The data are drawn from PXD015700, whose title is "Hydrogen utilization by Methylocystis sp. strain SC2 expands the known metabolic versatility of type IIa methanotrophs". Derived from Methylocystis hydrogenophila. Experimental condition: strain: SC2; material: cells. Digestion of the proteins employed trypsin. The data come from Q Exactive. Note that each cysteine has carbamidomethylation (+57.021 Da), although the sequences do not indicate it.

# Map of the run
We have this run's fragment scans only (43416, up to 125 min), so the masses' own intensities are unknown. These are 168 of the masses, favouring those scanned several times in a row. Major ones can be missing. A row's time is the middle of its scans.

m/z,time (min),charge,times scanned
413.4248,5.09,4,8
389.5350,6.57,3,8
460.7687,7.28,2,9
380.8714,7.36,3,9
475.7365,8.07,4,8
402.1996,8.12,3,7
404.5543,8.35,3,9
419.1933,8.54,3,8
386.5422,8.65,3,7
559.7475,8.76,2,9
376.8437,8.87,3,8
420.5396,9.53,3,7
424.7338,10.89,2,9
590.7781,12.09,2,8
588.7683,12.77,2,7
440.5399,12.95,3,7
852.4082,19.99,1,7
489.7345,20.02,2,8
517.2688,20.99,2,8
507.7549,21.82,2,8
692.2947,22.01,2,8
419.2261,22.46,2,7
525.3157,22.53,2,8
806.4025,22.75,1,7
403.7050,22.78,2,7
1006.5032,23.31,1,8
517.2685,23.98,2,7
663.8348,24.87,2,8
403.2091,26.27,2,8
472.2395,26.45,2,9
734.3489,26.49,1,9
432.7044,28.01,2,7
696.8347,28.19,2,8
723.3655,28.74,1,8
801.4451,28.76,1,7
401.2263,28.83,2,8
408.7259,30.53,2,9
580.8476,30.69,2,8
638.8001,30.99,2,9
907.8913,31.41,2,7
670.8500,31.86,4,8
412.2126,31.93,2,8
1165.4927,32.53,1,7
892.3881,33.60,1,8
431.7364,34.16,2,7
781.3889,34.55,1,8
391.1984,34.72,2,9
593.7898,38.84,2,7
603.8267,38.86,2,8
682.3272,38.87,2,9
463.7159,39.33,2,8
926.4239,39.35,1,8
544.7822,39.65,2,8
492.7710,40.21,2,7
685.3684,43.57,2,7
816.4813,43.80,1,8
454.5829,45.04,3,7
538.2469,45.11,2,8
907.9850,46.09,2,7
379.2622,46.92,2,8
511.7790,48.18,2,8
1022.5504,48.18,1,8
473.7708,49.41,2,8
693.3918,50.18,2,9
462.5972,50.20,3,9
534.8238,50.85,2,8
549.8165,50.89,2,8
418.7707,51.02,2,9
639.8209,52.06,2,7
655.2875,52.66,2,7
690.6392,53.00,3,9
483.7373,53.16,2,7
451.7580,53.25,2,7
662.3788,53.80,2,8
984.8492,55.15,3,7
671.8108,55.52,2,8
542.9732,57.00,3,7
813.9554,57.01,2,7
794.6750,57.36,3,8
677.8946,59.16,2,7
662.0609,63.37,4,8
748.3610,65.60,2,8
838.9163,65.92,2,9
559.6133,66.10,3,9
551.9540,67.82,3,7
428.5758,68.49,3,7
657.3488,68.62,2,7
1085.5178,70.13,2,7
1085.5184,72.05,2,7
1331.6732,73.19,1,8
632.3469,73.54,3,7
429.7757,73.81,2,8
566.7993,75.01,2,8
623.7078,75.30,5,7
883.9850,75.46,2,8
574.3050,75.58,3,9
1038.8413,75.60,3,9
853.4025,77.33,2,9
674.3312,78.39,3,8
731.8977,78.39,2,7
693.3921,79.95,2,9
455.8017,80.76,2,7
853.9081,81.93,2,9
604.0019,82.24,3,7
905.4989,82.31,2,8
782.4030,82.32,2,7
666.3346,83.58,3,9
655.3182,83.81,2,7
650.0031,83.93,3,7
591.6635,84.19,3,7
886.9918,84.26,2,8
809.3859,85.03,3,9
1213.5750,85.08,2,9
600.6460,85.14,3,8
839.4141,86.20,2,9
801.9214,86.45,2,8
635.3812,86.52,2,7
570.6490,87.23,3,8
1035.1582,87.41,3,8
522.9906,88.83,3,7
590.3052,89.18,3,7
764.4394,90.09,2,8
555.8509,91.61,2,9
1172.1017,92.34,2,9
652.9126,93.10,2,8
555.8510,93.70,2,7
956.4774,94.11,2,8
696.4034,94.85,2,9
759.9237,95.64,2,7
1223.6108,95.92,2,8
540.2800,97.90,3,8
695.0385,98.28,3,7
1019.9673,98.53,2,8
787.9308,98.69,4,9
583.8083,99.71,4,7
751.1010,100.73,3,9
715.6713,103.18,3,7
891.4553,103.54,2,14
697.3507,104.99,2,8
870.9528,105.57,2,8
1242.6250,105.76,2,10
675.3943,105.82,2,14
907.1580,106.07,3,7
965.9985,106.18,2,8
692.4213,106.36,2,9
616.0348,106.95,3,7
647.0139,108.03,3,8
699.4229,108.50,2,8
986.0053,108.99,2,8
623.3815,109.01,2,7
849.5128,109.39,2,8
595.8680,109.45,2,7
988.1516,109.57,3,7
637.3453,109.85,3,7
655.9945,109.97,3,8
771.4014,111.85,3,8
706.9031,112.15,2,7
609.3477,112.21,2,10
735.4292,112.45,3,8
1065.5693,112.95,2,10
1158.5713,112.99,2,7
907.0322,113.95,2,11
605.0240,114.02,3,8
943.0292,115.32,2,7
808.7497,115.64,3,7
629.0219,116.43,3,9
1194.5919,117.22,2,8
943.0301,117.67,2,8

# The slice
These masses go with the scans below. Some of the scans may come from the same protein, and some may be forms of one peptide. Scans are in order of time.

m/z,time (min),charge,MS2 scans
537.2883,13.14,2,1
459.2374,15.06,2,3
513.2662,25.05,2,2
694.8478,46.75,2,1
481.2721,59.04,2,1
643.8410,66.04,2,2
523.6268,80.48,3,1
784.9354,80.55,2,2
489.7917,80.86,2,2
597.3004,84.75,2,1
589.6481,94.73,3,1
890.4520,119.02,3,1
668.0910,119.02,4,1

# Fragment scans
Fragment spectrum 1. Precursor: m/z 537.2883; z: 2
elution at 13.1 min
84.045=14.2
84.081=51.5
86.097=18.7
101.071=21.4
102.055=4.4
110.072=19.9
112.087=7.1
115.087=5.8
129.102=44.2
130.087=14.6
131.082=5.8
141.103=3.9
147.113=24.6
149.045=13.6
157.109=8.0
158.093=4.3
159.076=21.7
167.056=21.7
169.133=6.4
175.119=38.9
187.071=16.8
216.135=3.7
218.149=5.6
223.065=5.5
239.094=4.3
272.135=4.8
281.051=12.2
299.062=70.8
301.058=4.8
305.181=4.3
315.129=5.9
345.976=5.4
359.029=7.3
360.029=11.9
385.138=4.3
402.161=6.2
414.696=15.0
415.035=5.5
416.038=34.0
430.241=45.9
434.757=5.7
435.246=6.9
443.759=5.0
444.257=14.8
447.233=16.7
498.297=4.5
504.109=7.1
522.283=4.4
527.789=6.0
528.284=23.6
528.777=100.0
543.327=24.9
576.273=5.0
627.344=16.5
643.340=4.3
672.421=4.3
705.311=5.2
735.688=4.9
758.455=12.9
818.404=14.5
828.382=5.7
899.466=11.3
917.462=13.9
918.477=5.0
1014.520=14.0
Peptide: RVLEEASNR, probability 0.99
From: Polyphosphate kinase (ppk, A0A3G8M2T4, Methylocystis rosea)
Peak labels: Imm-E-H2O = 84.045, Imm-L/I = 86.097, Imm-E = 102.055, Imm-R-NH3 = 112.087, y1-H2O = 157.109, y1-NH3 = 158.093, y1 = 175.119, y2-NH3 = 272.135, internal EASN = 402.161, y4 = 447.233, b4 = 498.297, p-H2O^2 = 528.284, p-NH3^2 = 528.777, y5 = 576.273, b5 = 627.344, y6 = 705.311, y7 = 818.404, b8 = 899.466, y8 = 917.462

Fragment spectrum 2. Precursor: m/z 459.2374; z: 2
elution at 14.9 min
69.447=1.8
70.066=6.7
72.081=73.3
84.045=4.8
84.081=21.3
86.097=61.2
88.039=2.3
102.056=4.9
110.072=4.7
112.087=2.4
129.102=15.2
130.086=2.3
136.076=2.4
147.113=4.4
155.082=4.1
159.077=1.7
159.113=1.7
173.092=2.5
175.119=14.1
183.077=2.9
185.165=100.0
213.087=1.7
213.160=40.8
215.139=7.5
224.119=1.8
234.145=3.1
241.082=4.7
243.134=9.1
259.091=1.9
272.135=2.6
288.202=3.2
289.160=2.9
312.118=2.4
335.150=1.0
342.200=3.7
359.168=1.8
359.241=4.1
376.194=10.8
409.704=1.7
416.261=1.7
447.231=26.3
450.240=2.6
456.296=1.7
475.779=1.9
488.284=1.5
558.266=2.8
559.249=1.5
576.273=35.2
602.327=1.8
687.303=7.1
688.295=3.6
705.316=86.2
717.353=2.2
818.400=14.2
Against scan 1, the neutral mass is about 156.10 Da lighter. Recurring here: scan 1's y1, y4, y5, y6 and y7. Moved by the same mass: that scan's b4 to 342.200 (b3 here).
Peptide: VLEEASNR, probability 0.99
From: Polyphosphate kinase (ppk, A0A3G8M2T4, Methylocystis rosea)
Peak labels: Imm-V = 72.081, Imm-E-H2O = 84.045, Imm-L/I = 86.097, Imm-E = 102.056, Imm-R-NH3 = 112.087, internal AS = 159.077, y1 = 175.119, a2 = 185.165, b2 = 213.160, internal LE-CO = 215.139, y4^2 = 224.119, internal EE-H2O = 241.082, internal LE = 243.134, internal EE = 259.091, y2-NH3 = 272.135, y2 = 289.160, b3 = 342.200, y3-NH3 = 359.168, y3 = 376.194, y7^2 = 409.704, y4 = 447.231, y5-H2O = 558.266, y5-NH3 = 559.249, y5 = 576.273, y6-H2O = 687.303, y6-NH3 = 688.295, y6 = 705.316, y7 = 818.400

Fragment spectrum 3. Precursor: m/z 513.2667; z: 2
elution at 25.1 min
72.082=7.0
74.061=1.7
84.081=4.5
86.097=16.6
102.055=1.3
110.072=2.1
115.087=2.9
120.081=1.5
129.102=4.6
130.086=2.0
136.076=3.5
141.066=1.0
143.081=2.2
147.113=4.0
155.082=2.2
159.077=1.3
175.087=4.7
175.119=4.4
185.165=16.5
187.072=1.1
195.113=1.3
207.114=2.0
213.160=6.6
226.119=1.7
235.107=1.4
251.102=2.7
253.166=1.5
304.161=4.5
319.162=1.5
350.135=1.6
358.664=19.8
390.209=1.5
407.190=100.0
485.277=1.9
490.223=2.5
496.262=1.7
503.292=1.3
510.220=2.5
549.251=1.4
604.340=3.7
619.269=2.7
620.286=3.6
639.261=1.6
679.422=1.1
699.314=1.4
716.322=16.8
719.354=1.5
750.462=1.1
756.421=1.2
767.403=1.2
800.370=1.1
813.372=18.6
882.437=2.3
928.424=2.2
Peptide: IVPPEGEER, probability 0.95
From: Polyphosphate kinase (ppk, A0A3G8M2T4, Methylocystis rosea)
Peak labels: Imm-V = 72.082, Imm-L/I = 86.097, Imm-E = 102.055, internal EG-CO = 159.077, y1 = 175.119, a2 = 185.165, internal EG = 187.072, internal PP = 195.113, b2 = 213.160, y2 = 304.161, y6^2 = 358.664, y7^2 = 407.190, y4 = 490.223, internal PPEGE = 510.220, y5 = 619.269, internal PPEGEE = 639.261, y6 = 716.322, y7 = 813.372

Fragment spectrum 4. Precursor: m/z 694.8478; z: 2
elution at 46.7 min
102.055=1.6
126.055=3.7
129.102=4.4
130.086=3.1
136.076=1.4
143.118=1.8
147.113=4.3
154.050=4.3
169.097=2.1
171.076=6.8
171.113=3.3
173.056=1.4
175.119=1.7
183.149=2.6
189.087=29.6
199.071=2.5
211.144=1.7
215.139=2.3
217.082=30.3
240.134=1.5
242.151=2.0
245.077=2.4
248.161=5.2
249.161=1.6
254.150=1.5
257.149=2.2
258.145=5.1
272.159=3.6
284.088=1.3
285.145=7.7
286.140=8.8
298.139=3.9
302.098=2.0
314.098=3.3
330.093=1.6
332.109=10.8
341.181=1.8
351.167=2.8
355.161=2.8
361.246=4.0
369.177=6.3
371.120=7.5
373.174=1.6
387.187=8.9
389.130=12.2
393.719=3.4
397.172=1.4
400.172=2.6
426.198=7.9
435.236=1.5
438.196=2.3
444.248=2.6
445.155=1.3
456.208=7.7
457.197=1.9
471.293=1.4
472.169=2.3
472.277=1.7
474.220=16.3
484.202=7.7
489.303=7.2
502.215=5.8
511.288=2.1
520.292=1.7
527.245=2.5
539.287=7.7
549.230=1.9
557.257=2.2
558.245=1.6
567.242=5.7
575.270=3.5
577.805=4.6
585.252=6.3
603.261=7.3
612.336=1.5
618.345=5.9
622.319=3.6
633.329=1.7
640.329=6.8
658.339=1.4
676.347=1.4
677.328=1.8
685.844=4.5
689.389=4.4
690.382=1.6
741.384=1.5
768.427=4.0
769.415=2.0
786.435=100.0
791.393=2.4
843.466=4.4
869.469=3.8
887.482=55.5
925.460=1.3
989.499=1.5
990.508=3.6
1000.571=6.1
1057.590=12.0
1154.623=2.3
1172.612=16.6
Peptide: SEDGLTPAEQLTK, probability 0.99
From: Polyphosphate kinase (ppk, A0A3G8M2T4, Methylocystis rosea)
Peak labels: Imm-E = 102.055, y1-H2O = 129.102, y1-NH3 = 130.086, internal GL-CO = 143.118, y1 = 147.113, internal PA = 169.097, internal GL = 171.113, internal DG = 173.056, a2 = 189.087, b2-H2O = 199.071, internal LT = 215.139, b2 = 217.082, internal QL = 242.151, internal ED = 245.077, y2 = 248.161, internal GLT-H2O = 254.150, internal GLT = 272.159, internal EDG-H2O = 284.088, internal DGL = 286.140, internal PAE = 298.139, internal EDG = 302.098, b3-H2O = 314.098, b3 = 332.109, y3 = 361.246, b4-H2O = 371.120, internal DGLT = 387.187, b4 = 389.130, y7^2 = 393.719, internal PAEQ = 426.198, y8-H2O^2 = 435.236, y8^2 = 444.248, y4-H2O = 471.293, y4-NH3 = 472.277, a5 = 474.220, b5-H2O = 484.202, y4 = 489.303, b5 = 502.215, y10-H2O^2 = 520.292, a6 = 575.270, y11-H2O^2 = 577.805, b6-H2O = 585.252, b6 = 603.261, y5 = 618.345, internal PAEQLT = 640.329, p-H2O^2 = 685.844, y6 = 689.389, y7-H2O = 768.427, y7-NH3 = 769.415, y7 = 786.435, y8-H2O = 869.469, y8 = 887.482, y9 = 1000.571, y10 = 1057.590, y11 = 1172.612

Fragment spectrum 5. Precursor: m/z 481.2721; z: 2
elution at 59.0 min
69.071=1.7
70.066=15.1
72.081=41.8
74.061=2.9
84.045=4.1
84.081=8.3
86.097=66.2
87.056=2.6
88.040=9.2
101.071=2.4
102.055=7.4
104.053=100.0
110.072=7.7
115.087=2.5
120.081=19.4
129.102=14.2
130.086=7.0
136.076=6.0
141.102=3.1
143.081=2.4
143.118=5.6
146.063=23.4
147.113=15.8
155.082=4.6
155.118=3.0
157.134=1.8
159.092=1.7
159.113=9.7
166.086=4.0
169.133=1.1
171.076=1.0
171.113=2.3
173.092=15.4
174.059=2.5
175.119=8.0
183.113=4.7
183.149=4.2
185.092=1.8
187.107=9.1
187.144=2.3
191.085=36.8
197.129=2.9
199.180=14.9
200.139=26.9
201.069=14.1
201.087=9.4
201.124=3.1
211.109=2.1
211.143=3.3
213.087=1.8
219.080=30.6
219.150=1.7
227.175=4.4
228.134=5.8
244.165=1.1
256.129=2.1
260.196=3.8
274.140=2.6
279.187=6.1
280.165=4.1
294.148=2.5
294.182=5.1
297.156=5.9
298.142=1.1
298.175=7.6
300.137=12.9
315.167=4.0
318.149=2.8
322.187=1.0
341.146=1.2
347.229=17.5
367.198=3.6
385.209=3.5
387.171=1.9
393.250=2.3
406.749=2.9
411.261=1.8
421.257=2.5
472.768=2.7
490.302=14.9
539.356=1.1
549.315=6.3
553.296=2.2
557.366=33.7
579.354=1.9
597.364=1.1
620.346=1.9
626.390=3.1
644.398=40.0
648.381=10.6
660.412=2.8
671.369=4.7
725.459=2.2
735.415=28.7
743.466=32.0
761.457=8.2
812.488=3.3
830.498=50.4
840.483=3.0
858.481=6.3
Peptide: MSVSPISLK, probability 0.99
From: Polyphosphate kinase (ppk, A0A3G8M2T4, Methylocystis rosea)
Peak labels: Imm-P = 70.066, Imm-V = 72.081, Imm-K-NH3 = 84.081, Imm-L/I = 86.097, Imm-M = 104.053, y1-H2O = 129.102, y1-NH3 = 130.086, y1 = 147.113, internal SV-CO = 159.113, internal IS-H2O = 183.113, internal PI-CO = 183.149, internal SP = 185.092, internal SV = 187.107, a2 = 191.085, b2-H2O = 201.069, internal IS = 201.124, internal PI = 211.143, b2 = 219.080, internal SVS-H2O = 256.129, y2 = 260.196, internal SVS = 274.140, y5^2 = 279.187, internal SPI-H2O = 280.165, internal SPI = 298.175, b3-H2O = 300.137, b3 = 318.149, y3 = 347.229, internal SPIS = 385.209, b4-H2O = 387.171, y8-H2O^2 = 406.749, internal PISL = 411.261, y5-H2O = 539.356, y5 = 557.366, y6-H2O = 626.390, y6 = 644.398, y7-H2O = 725.459, y7 = 743.466, y8-H2O = 812.488, y8 = 830.498
Further peaks fit a co-eluting peptide: NISVQVFR, 2+, precursor 481.77. Ions: y1 = 175.119, b2 = 228.134, b3 = 315.167, y2 = 322.187, y3 = 421.257, y4 = 549.315, y5 = 648.381, y6 = 735.415

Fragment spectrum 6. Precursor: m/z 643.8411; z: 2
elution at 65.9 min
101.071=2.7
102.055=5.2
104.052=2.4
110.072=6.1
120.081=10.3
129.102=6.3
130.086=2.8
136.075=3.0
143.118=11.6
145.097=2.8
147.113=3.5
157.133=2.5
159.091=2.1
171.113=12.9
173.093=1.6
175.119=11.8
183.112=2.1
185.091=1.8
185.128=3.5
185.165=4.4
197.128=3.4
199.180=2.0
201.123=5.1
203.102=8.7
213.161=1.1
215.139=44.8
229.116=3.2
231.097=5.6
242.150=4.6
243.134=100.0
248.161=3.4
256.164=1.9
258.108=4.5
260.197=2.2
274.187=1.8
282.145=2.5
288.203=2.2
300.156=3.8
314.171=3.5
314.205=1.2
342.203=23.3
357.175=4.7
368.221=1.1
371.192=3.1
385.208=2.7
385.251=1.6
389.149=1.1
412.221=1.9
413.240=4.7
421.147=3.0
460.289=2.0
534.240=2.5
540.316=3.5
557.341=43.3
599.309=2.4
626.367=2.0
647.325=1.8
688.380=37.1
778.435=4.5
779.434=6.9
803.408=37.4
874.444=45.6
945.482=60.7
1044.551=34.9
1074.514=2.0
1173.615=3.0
Peptide: LEVAADMPATLR, probability 0.99
From: Polyphosphate kinase (ppk, A0A3G8M2T4, Methylocystis rosea)
Peak labels: Imm-E = 102.055, Imm-M = 104.052, internal VA-CO = 143.118, internal AT-CO = 145.097, internal VA = 171.113, internal AT = 173.093, y1 = 175.119, a2 = 215.139, internal VAA = 242.150, b2 = 243.134, internal AAD = 258.108, internal EVA-H2O = 282.145, y2 = 288.203, internal EVA = 300.156, a3 = 314.205, b3 = 342.203, internal VAAD = 357.175, internal EVAA = 371.192, internal AADM = 389.149, b4 = 413.240, y4 = 460.289, y5-NH3 = 540.316, y5 = 557.341, b6 = 599.309, y6 = 688.380, y7 = 803.408, y8 = 874.444, y9 = 945.482, y10 = 1044.551

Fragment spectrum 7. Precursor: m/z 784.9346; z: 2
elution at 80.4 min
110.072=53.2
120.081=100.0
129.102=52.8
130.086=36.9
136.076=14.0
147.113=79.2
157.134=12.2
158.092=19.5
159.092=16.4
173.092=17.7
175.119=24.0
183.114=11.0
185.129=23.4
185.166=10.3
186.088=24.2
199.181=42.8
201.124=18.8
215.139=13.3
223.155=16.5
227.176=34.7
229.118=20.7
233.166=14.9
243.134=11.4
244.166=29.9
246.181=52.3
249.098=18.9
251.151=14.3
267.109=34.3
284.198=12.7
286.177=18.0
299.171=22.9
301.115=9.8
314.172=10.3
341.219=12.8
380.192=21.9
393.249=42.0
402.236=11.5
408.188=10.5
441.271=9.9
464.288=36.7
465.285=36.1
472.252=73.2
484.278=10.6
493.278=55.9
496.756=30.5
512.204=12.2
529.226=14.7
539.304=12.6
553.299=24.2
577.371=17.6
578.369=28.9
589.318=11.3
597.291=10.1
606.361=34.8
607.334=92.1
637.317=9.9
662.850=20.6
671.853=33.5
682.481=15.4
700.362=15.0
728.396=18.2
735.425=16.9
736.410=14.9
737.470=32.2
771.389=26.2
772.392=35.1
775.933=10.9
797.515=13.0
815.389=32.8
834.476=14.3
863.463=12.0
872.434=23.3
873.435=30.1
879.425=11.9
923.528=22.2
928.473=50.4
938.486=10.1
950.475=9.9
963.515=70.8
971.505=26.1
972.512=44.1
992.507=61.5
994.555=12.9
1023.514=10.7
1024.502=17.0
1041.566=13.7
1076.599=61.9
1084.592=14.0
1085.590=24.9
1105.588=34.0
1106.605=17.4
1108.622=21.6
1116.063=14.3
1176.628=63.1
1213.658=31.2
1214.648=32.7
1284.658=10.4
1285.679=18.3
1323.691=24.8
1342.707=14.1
Peptide: LLEHIEQEIAFVK, probability 0.99
From: Polyphosphate kinase (ppk, A0A3G8M2T4, Methylocystis rosea)
Peak labels: Imm-H = 110.072, Imm-F = 120.081, y1-H2O = 129.102, y1-NH3 = 130.086, y1 = 147.113, internal IA-CO = 157.134, internal IA = 185.129, a2 = 199.181, internal LE-CO = 215.139, internal HI-CO = 223.155, b2 = 227.176, internal LE = 243.134, y2 = 246.181, internal EH-H2O = 249.098, internal HI = 251.151, internal EH = 267.109, internal EIA = 314.172, internal LEH = 380.192, y3 = 393.249, y4 = 464.288, a4 = 465.285, b4 = 493.278, b8^2 = 496.756, b9^2 = 553.299, y5 = 577.371, a5 = 578.369, b5 = 606.361, y10^2 = 607.334, y11-H2O^2 = 662.850, y11^2 = 671.853, y12^2 = 728.396, p-H2O^2 = 775.933, y7 = 834.476, b7 = 863.463, y8 = 963.515, b8 = 992.507, y9 = 1076.599, b9 = 1105.588, b10 = 1176.628, y10 = 1213.658, b11 = 1323.691, y11 = 1342.707

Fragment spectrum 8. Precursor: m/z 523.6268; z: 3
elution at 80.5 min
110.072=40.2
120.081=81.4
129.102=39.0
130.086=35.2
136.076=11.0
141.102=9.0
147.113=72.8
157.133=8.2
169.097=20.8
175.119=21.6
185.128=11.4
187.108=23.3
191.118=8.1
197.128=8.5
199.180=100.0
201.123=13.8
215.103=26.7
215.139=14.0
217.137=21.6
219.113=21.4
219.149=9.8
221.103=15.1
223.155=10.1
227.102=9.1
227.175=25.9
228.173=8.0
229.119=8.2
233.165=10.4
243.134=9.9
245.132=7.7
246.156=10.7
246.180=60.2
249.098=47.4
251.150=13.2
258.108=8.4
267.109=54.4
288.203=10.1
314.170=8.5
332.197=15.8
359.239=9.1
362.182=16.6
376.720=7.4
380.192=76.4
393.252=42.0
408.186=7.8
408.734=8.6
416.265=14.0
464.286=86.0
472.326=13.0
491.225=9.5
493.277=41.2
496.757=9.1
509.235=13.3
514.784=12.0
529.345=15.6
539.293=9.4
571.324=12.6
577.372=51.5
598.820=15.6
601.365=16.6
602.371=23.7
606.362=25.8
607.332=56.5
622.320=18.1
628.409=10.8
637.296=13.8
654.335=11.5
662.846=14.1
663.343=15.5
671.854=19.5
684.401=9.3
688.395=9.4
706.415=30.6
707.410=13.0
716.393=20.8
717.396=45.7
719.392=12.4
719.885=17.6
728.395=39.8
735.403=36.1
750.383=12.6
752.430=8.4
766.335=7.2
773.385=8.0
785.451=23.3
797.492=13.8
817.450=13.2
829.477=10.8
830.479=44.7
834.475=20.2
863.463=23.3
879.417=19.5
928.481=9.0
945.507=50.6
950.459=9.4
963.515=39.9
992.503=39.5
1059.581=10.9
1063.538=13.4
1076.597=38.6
Same neutral mass as scan 7, in a different charge state and at about the same time. Recurring here: that scan's y4, y5, y7, y8, y9, y10^2, y11^2 and y12^2.
Peptide: LLEHIEQEIAFVK, probability 0.99
From: Polyphosphate kinase (ppk, A0A3G8M2T4, Methylocystis rosea)
Peak labels: Imm-H = 110.072, Imm-F = 120.081, y1-H2O = 129.102, y1-NH3 = 130.086, y1 = 147.113, internal IA-CO = 157.133, internal IA = 185.128, internal AF-CO = 191.118, y3^2 = 197.128, a2 = 199.180, internal LE-CO = 215.139, internal AF = 219.113, internal HI-CO = 223.155, b2 = 227.175, y2-H2O = 228.173, internal LE = 243.134, y2 = 246.180, internal EH-H2O = 249.098, internal HI = 251.150, internal EQ = 258.108, internal EH = 267.109, internal EIA = 314.170, internal IAF = 332.197, internal LEH-H2O = 362.182, internal LEH = 380.192, y3 = 393.252, y7-H2O^2 = 408.734, y4 = 464.286, b4 = 493.277, b8^2 = 496.757, internal EHIE = 509.235, y5 = 577.372, y10-NH3^2 = 598.820, b5 = 606.362, y10^2 = 607.332, y11-H2O^2 = 662.846, y11-NH3^2 = 663.343, y11^2 = 671.854, y6 = 706.415, a6 = 707.410, b6-H2O = 717.396, y12-H2O^2 = 719.392, y12-NH3^2 = 719.885, y12^2 = 728.395, b6 = 735.403, y7-NH3 = 817.450, y7 = 834.475, b7 = 863.463, y8-H2O = 945.507, y8 = 963.515, b8 = 992.503, y9-NH3 = 1059.581, y9 = 1076.597
Further peaks fit a co-eluting peptide: VDLDELLAR, 2+, precursor 522.29. Ions: y1 = 175.119, b2 = 215.103, y2 = 246.156, y3 = 359.239, y4 = 472.326, y5 = 601.365, y6 = 716.393, y7 = 829.477

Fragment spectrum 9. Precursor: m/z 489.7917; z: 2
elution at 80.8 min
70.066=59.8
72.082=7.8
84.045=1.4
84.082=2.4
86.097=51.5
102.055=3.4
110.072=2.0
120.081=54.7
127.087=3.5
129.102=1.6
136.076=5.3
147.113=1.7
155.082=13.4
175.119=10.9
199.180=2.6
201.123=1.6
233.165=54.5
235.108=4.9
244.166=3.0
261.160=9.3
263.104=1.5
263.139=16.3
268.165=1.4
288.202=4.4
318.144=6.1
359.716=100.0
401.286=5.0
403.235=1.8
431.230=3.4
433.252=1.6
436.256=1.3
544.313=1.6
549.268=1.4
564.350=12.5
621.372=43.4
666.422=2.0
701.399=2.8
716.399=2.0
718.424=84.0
Peptide: LFPGYLLR, probability 0.99
From: Polyphosphate kinase (ppk, A0A3G8M2T4, Methylocystis rosea)
Peak labels: Imm-P = 70.066, Imm-L/I = 86.097, Imm-F = 120.081, internal PG-CO = 127.087, Imm-Y = 136.076, internal PG = 155.082, y1 = 175.119, a2 = 233.165, b2 = 261.160, y2 = 288.202, internal PGY = 318.144, y6^2 = 359.716, y3 = 401.286, internal PGYL = 431.230, y7^2 = 433.252, internal PGYLL = 544.313, y4 = 564.350, y5 = 621.372, y6-NH3 = 701.399, y6 = 718.424

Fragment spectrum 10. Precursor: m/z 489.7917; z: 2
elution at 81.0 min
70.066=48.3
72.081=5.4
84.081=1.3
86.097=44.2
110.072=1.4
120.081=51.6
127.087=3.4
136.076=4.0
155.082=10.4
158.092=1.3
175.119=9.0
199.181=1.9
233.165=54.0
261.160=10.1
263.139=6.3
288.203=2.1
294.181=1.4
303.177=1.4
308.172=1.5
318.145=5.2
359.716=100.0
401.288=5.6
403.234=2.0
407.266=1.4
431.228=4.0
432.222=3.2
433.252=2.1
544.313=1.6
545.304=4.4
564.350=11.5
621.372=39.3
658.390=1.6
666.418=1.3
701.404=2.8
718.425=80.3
Same precursor as scan 9 and at about the same time. Recurring here: scan 9's y1, y2, y3, y4, y5, y6, y6^2 and y7^2.
Peptide: LFPGYLLR, probability 0.99
From: Polyphosphate kinase (ppk, A0A3G8M2T4, Methylocystis rosea)
Peak labels: Imm-P = 70.066, Imm-L/I = 86.097, Imm-F = 120.081, internal PG-CO = 127.087, Imm-Y = 136.076, internal PG = 155.082, y1-NH3 = 158.092, y1 = 175.119, a2 = 233.165, b2 = 261.160, y2 = 288.203, internal PGY = 318.145, y6^2 = 359.716, y3 = 401.288, internal PGYL = 431.228, y7^2 = 433.252, internal PGYLL = 544.313, y4 = 564.350, y5 = 621.372, y6-NH3 = 701.404, y6 = 718.425

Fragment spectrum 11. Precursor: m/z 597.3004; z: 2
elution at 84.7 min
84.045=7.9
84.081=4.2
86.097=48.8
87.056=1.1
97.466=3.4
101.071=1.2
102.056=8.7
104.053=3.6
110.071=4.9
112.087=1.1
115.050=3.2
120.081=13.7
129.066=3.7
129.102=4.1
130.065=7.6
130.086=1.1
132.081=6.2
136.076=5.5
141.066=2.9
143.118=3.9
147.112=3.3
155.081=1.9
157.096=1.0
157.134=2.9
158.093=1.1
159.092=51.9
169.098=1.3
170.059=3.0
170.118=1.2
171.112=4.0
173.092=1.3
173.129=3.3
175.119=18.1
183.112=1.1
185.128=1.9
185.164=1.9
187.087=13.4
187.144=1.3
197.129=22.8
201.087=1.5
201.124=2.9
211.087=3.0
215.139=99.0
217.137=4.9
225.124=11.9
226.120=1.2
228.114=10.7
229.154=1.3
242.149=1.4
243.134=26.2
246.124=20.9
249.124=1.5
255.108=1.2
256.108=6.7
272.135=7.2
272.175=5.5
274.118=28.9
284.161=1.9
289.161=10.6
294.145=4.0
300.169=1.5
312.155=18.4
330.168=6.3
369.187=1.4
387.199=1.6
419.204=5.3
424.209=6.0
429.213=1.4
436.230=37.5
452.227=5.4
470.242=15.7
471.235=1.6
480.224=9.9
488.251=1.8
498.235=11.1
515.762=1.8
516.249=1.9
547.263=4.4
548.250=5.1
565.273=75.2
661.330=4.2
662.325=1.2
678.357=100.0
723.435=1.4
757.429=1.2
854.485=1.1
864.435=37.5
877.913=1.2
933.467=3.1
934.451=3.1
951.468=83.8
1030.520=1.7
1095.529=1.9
Peptide: ELSWLEFNR, probability 0.99
From: Polyphosphate kinase (ppk, A0A3G8M2T4, Methylocystis rosea)
Peak labels: Imm-E-H2O = 84.045, Imm-L/I = 86.097, Imm-N = 87.056, a1 = 102.056, Imm-R-NH3 = 112.087, Imm-F = 120.081, y1-NH3 = 158.093, Imm-W = 159.092, internal LS-CO = 173.129, y1 = 175.119, internal LS-H2O = 183.112, internal LS = 201.124, a2 = 215.139, b2-H2O = 225.124, b2 = 243.134, internal SW-CO = 246.124, internal SW-H2O = 256.108, y2-NH3 = 272.135, internal WL-CO = 272.175, internal SW = 274.118, y2 = 289.161, internal WL = 300.169, b3-H2O = 312.155, b3 = 330.168, y3-NH3 = 419.204, y6-NH3^2 = 424.209, internal WLE = 429.213, y3 = 436.230, a4 = 488.251, b4-H2O = 498.235, b4 = 516.249, y4-H2O = 547.263, y4-NH3 = 548.250, y4 = 565.273, y5-NH3 = 661.330, y5 = 678.357, y6 = 864.435, y7-H2O = 933.467, y7-NH3 = 934.451, y7 = 951.468

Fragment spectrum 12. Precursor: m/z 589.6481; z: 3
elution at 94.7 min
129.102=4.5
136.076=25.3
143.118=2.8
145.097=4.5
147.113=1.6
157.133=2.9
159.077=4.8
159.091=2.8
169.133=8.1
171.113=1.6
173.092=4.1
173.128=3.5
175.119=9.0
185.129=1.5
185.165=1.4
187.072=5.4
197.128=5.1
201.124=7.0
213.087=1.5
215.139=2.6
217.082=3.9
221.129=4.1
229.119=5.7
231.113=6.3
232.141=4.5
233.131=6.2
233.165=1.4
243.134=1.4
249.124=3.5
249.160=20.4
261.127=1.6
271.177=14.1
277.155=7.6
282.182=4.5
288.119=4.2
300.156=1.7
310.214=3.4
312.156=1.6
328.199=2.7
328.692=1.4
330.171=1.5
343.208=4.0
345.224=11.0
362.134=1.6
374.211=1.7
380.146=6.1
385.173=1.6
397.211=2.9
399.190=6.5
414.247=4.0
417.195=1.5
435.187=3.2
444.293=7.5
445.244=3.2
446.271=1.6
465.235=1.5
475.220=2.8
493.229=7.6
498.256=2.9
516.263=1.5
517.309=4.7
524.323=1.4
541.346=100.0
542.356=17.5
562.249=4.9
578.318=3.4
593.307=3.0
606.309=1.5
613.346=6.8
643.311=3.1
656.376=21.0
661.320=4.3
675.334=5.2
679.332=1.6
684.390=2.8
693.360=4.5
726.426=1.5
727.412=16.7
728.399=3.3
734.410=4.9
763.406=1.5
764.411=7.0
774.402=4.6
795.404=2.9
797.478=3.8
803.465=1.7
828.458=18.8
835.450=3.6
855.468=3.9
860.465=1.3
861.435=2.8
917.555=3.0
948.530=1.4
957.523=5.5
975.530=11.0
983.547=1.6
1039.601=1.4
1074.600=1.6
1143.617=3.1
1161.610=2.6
Peptide: IYTDISVFTADPVIGR, probability 0.99
From: Polyphosphate kinase (ppk, A0A3G8M2T4, Methylocystis rosea)
Peak labels: Imm-Y = 136.076, internal IG-CO = 143.118, internal TA-CO = 145.097, internal AD-CO = 159.077, internal PV-CO = 169.133, internal IG = 171.113, internal TA = 173.092, internal IS-CO = 173.128, y1 = 175.119, internal AD = 187.072, internal PV = 197.128, internal IS = 201.124, internal DP = 213.087, internal TD = 217.082, internal FT-CO = 221.129, internal DI = 229.119, internal FT-H2O = 231.113, y2 = 232.141, internal FT = 249.124, a2 = 249.160, y5^2 = 271.177, b2 = 277.155, internal TAD = 288.119, internal PVI = 310.214, internal DPV = 312.156, y3-NH3 = 328.199, y6^2 = 328.692, y3 = 345.224, internal YTD-H2O = 362.134, internal YTD = 380.146, internal TADP = 385.173, internal FTAD = 435.187, y4 = 444.293, a4 = 465.235, b4-H2O = 475.220, b4 = 493.229, y5-NH3 = 524.323, y5 = 541.346, a5 = 578.318, b5 = 606.309, y6 = 656.376, b6-H2O = 675.334, y7 = 727.412, b7-H2O = 774.402, y8 = 828.458, y9-H2O = 957.523, y9 = 975.530, y10 = 1074.600, y11-H2O = 1143.617

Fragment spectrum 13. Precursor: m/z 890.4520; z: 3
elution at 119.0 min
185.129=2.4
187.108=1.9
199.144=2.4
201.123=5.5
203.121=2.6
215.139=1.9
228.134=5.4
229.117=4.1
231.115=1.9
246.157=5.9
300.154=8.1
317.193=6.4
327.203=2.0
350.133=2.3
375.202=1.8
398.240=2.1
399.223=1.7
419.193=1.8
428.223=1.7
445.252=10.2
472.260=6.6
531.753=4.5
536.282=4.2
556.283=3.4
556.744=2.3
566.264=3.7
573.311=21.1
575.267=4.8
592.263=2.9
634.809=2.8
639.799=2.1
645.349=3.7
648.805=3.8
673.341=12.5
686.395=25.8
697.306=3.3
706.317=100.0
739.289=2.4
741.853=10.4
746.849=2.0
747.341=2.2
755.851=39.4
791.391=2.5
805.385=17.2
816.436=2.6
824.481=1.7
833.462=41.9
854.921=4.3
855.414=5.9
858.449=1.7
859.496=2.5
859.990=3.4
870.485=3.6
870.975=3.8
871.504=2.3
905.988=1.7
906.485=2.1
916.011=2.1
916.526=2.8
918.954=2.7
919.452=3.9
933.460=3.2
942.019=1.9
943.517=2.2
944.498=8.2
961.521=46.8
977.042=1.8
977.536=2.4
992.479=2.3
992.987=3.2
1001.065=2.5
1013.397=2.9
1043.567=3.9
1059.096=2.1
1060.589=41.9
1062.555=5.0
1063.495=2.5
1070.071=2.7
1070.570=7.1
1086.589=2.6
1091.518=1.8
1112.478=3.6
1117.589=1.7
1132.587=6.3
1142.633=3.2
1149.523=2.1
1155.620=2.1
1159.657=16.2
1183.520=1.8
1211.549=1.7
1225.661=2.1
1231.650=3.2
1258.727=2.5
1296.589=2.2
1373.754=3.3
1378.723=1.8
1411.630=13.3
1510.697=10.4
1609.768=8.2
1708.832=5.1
Peptide: DLAVHHPYESFDVVVQFLQQAAR, probability 0.99
From: Polyphosphate kinase (ppk, A0A3G8M2T4, Methylocystis rosea)
Peak labels: internal LA = 185.129, internal VV = 199.144, a2 = 201.123, internal VQ = 228.134, b2 = 229.117, y2 = 246.157, b3 = 300.154, y3 = 317.193, internal VVQ = 327.203, internal SFD = 350.133, internal VQF = 375.202, b4 = 399.223, y4-NH3 = 428.223, y4 = 445.252, b9^2 = 531.753, b5 = 536.282, y5-NH3 = 556.283, b10-H2O^2 = 566.264, y5 = 573.311, b10^2 = 575.267, b11-H2O^2 = 639.799, a6 = 645.349, b11^2 = 648.805, b6 = 673.341, y6 = 686.395, b12-H2O^2 = 697.306, b12^2 = 706.317, internal PYESFD = 739.289, b13-H2O^2 = 746.849, b13^2 = 755.851, b14^2 = 805.385, y7-NH3 = 816.436, y7 = 833.462, b15^2 = 854.921, b16^2 = 918.954, b16^2 isotope = 919.452, b8 = 933.460, y8-NH3 = 944.498, y8 = 961.521, b17^2 = 992.479, b17^2 isotope = 992.987, y9-NH3 = 1043.567, y9 = 1060.589, y10-NH3 = 1142.633, b10 = 1149.523, y10 = 1159.657, y11 = 1258.727, b11 = 1296.589, y12 = 1373.754, b12 = 1411.630, b13 = 1510.697, b14 = 1609.768, b15 = 1708.832

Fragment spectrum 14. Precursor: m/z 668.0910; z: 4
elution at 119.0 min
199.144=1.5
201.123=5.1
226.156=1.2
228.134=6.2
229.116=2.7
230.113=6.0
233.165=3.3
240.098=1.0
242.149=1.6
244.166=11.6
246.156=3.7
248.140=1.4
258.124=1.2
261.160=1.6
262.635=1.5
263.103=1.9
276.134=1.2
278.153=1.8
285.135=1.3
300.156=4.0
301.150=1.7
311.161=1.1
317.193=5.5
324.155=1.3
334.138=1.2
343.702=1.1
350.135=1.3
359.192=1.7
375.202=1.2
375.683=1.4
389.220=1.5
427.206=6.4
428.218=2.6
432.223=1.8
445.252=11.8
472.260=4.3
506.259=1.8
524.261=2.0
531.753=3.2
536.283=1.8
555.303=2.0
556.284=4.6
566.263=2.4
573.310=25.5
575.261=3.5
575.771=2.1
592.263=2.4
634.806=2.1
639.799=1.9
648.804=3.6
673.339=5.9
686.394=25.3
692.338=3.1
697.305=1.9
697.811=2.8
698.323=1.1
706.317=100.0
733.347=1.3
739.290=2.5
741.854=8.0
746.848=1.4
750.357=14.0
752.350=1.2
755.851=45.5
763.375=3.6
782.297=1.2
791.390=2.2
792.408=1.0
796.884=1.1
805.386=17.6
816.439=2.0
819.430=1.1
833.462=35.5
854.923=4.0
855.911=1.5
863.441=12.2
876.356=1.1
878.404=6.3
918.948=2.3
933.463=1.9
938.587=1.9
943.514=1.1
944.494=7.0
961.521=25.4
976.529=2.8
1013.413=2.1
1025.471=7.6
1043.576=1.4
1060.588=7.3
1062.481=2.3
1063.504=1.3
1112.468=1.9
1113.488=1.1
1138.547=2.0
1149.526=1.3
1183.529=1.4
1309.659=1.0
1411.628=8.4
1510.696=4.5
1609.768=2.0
The same neutral mass as scan 13, in a different charge state and at about the same time. The peaks in common include that scan's y2, y3, y4, y5, y6, y7, y8 and y9.
Peptide: DLAVHHPYESFDVVVQFLQQAAR, probability 0.99
From: Polyphosphate kinase (ppk, A0A3G8M2T4, Methylocystis rosea)
Peak labels: internal VV = 199.144, a2 = 201.123, internal VQ = 228.134, b2 = 229.116, internal FL-CO = 233.165, internal LQ = 242.149, y2 = 246.156, internal QF-CO = 248.140, internal FL = 261.160, internal FD = 263.103, internal QF = 276.134, b3 = 300.156, y3 = 317.193, y6^2 = 343.702, internal SFD = 350.135, internal VQF = 375.202, internal QFL = 389.220, y4 = 445.252, b9^2 = 531.753, b5 = 536.283, y5-NH3 = 556.284, b10-H2O^2 = 566.263, y5 = 573.310, b11-H2O^2 = 639.799, b11^2 = 648.804, b6 = 673.339, y6 = 686.394, b12^2 = 706.317, internal PYESFD = 739.290, b13-H2O^2 = 746.848, b13^2 = 755.851, b14^2 = 805.386, y7-NH3 = 816.439, y7 = 833.462, b15^2 = 854.923, b16^2 = 918.948, b8 = 933.463, y8-NH3 = 944.494, y8 = 961.521, y9 = 1060.588, b10 = 1149.526, b12 = 1411.628, b13 = 1510.696, b14 = 1609.768

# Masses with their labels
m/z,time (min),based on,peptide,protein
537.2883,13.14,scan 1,RVLEEASNR,ppk
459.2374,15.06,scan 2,VLEEASNR,ppk
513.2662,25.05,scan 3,IVPPEGEER,ppk
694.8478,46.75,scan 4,SEDGLTPAEQLTK,ppk
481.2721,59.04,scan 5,MSVSPISLK,ppk
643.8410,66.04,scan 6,LEVAADMPATLR,ppk
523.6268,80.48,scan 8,LLEHIEQEIAFVK,ppk
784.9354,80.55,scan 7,LLEHIEQEIAFVK,ppk
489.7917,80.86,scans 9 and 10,LFPGYLLR,ppk
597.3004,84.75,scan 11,ELSWLEFNR,ppk
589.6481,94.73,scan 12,IYTDISVFTADPVIGR,ppk
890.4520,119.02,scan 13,DLAVHHPYESFDVVVQFLQQAAR,ppk
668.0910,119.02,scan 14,DLAVHHPYESFDVVVQFLQQAAR,ppk

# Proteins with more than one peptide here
- Scans 1, 2, 3, 4, 5, 6, 7, 8, 9, 10, 11, 12, 13 and 14: 11 peptides of Polyphosphate kinase (ppk, A0A3G8M2T4, Methylocystis rosea). These scans cover residues 46-63, 104-116, 248-255, 296-307, 372-394, 499-514, 535-543, 546-558 and 701-709 of its 744 residues.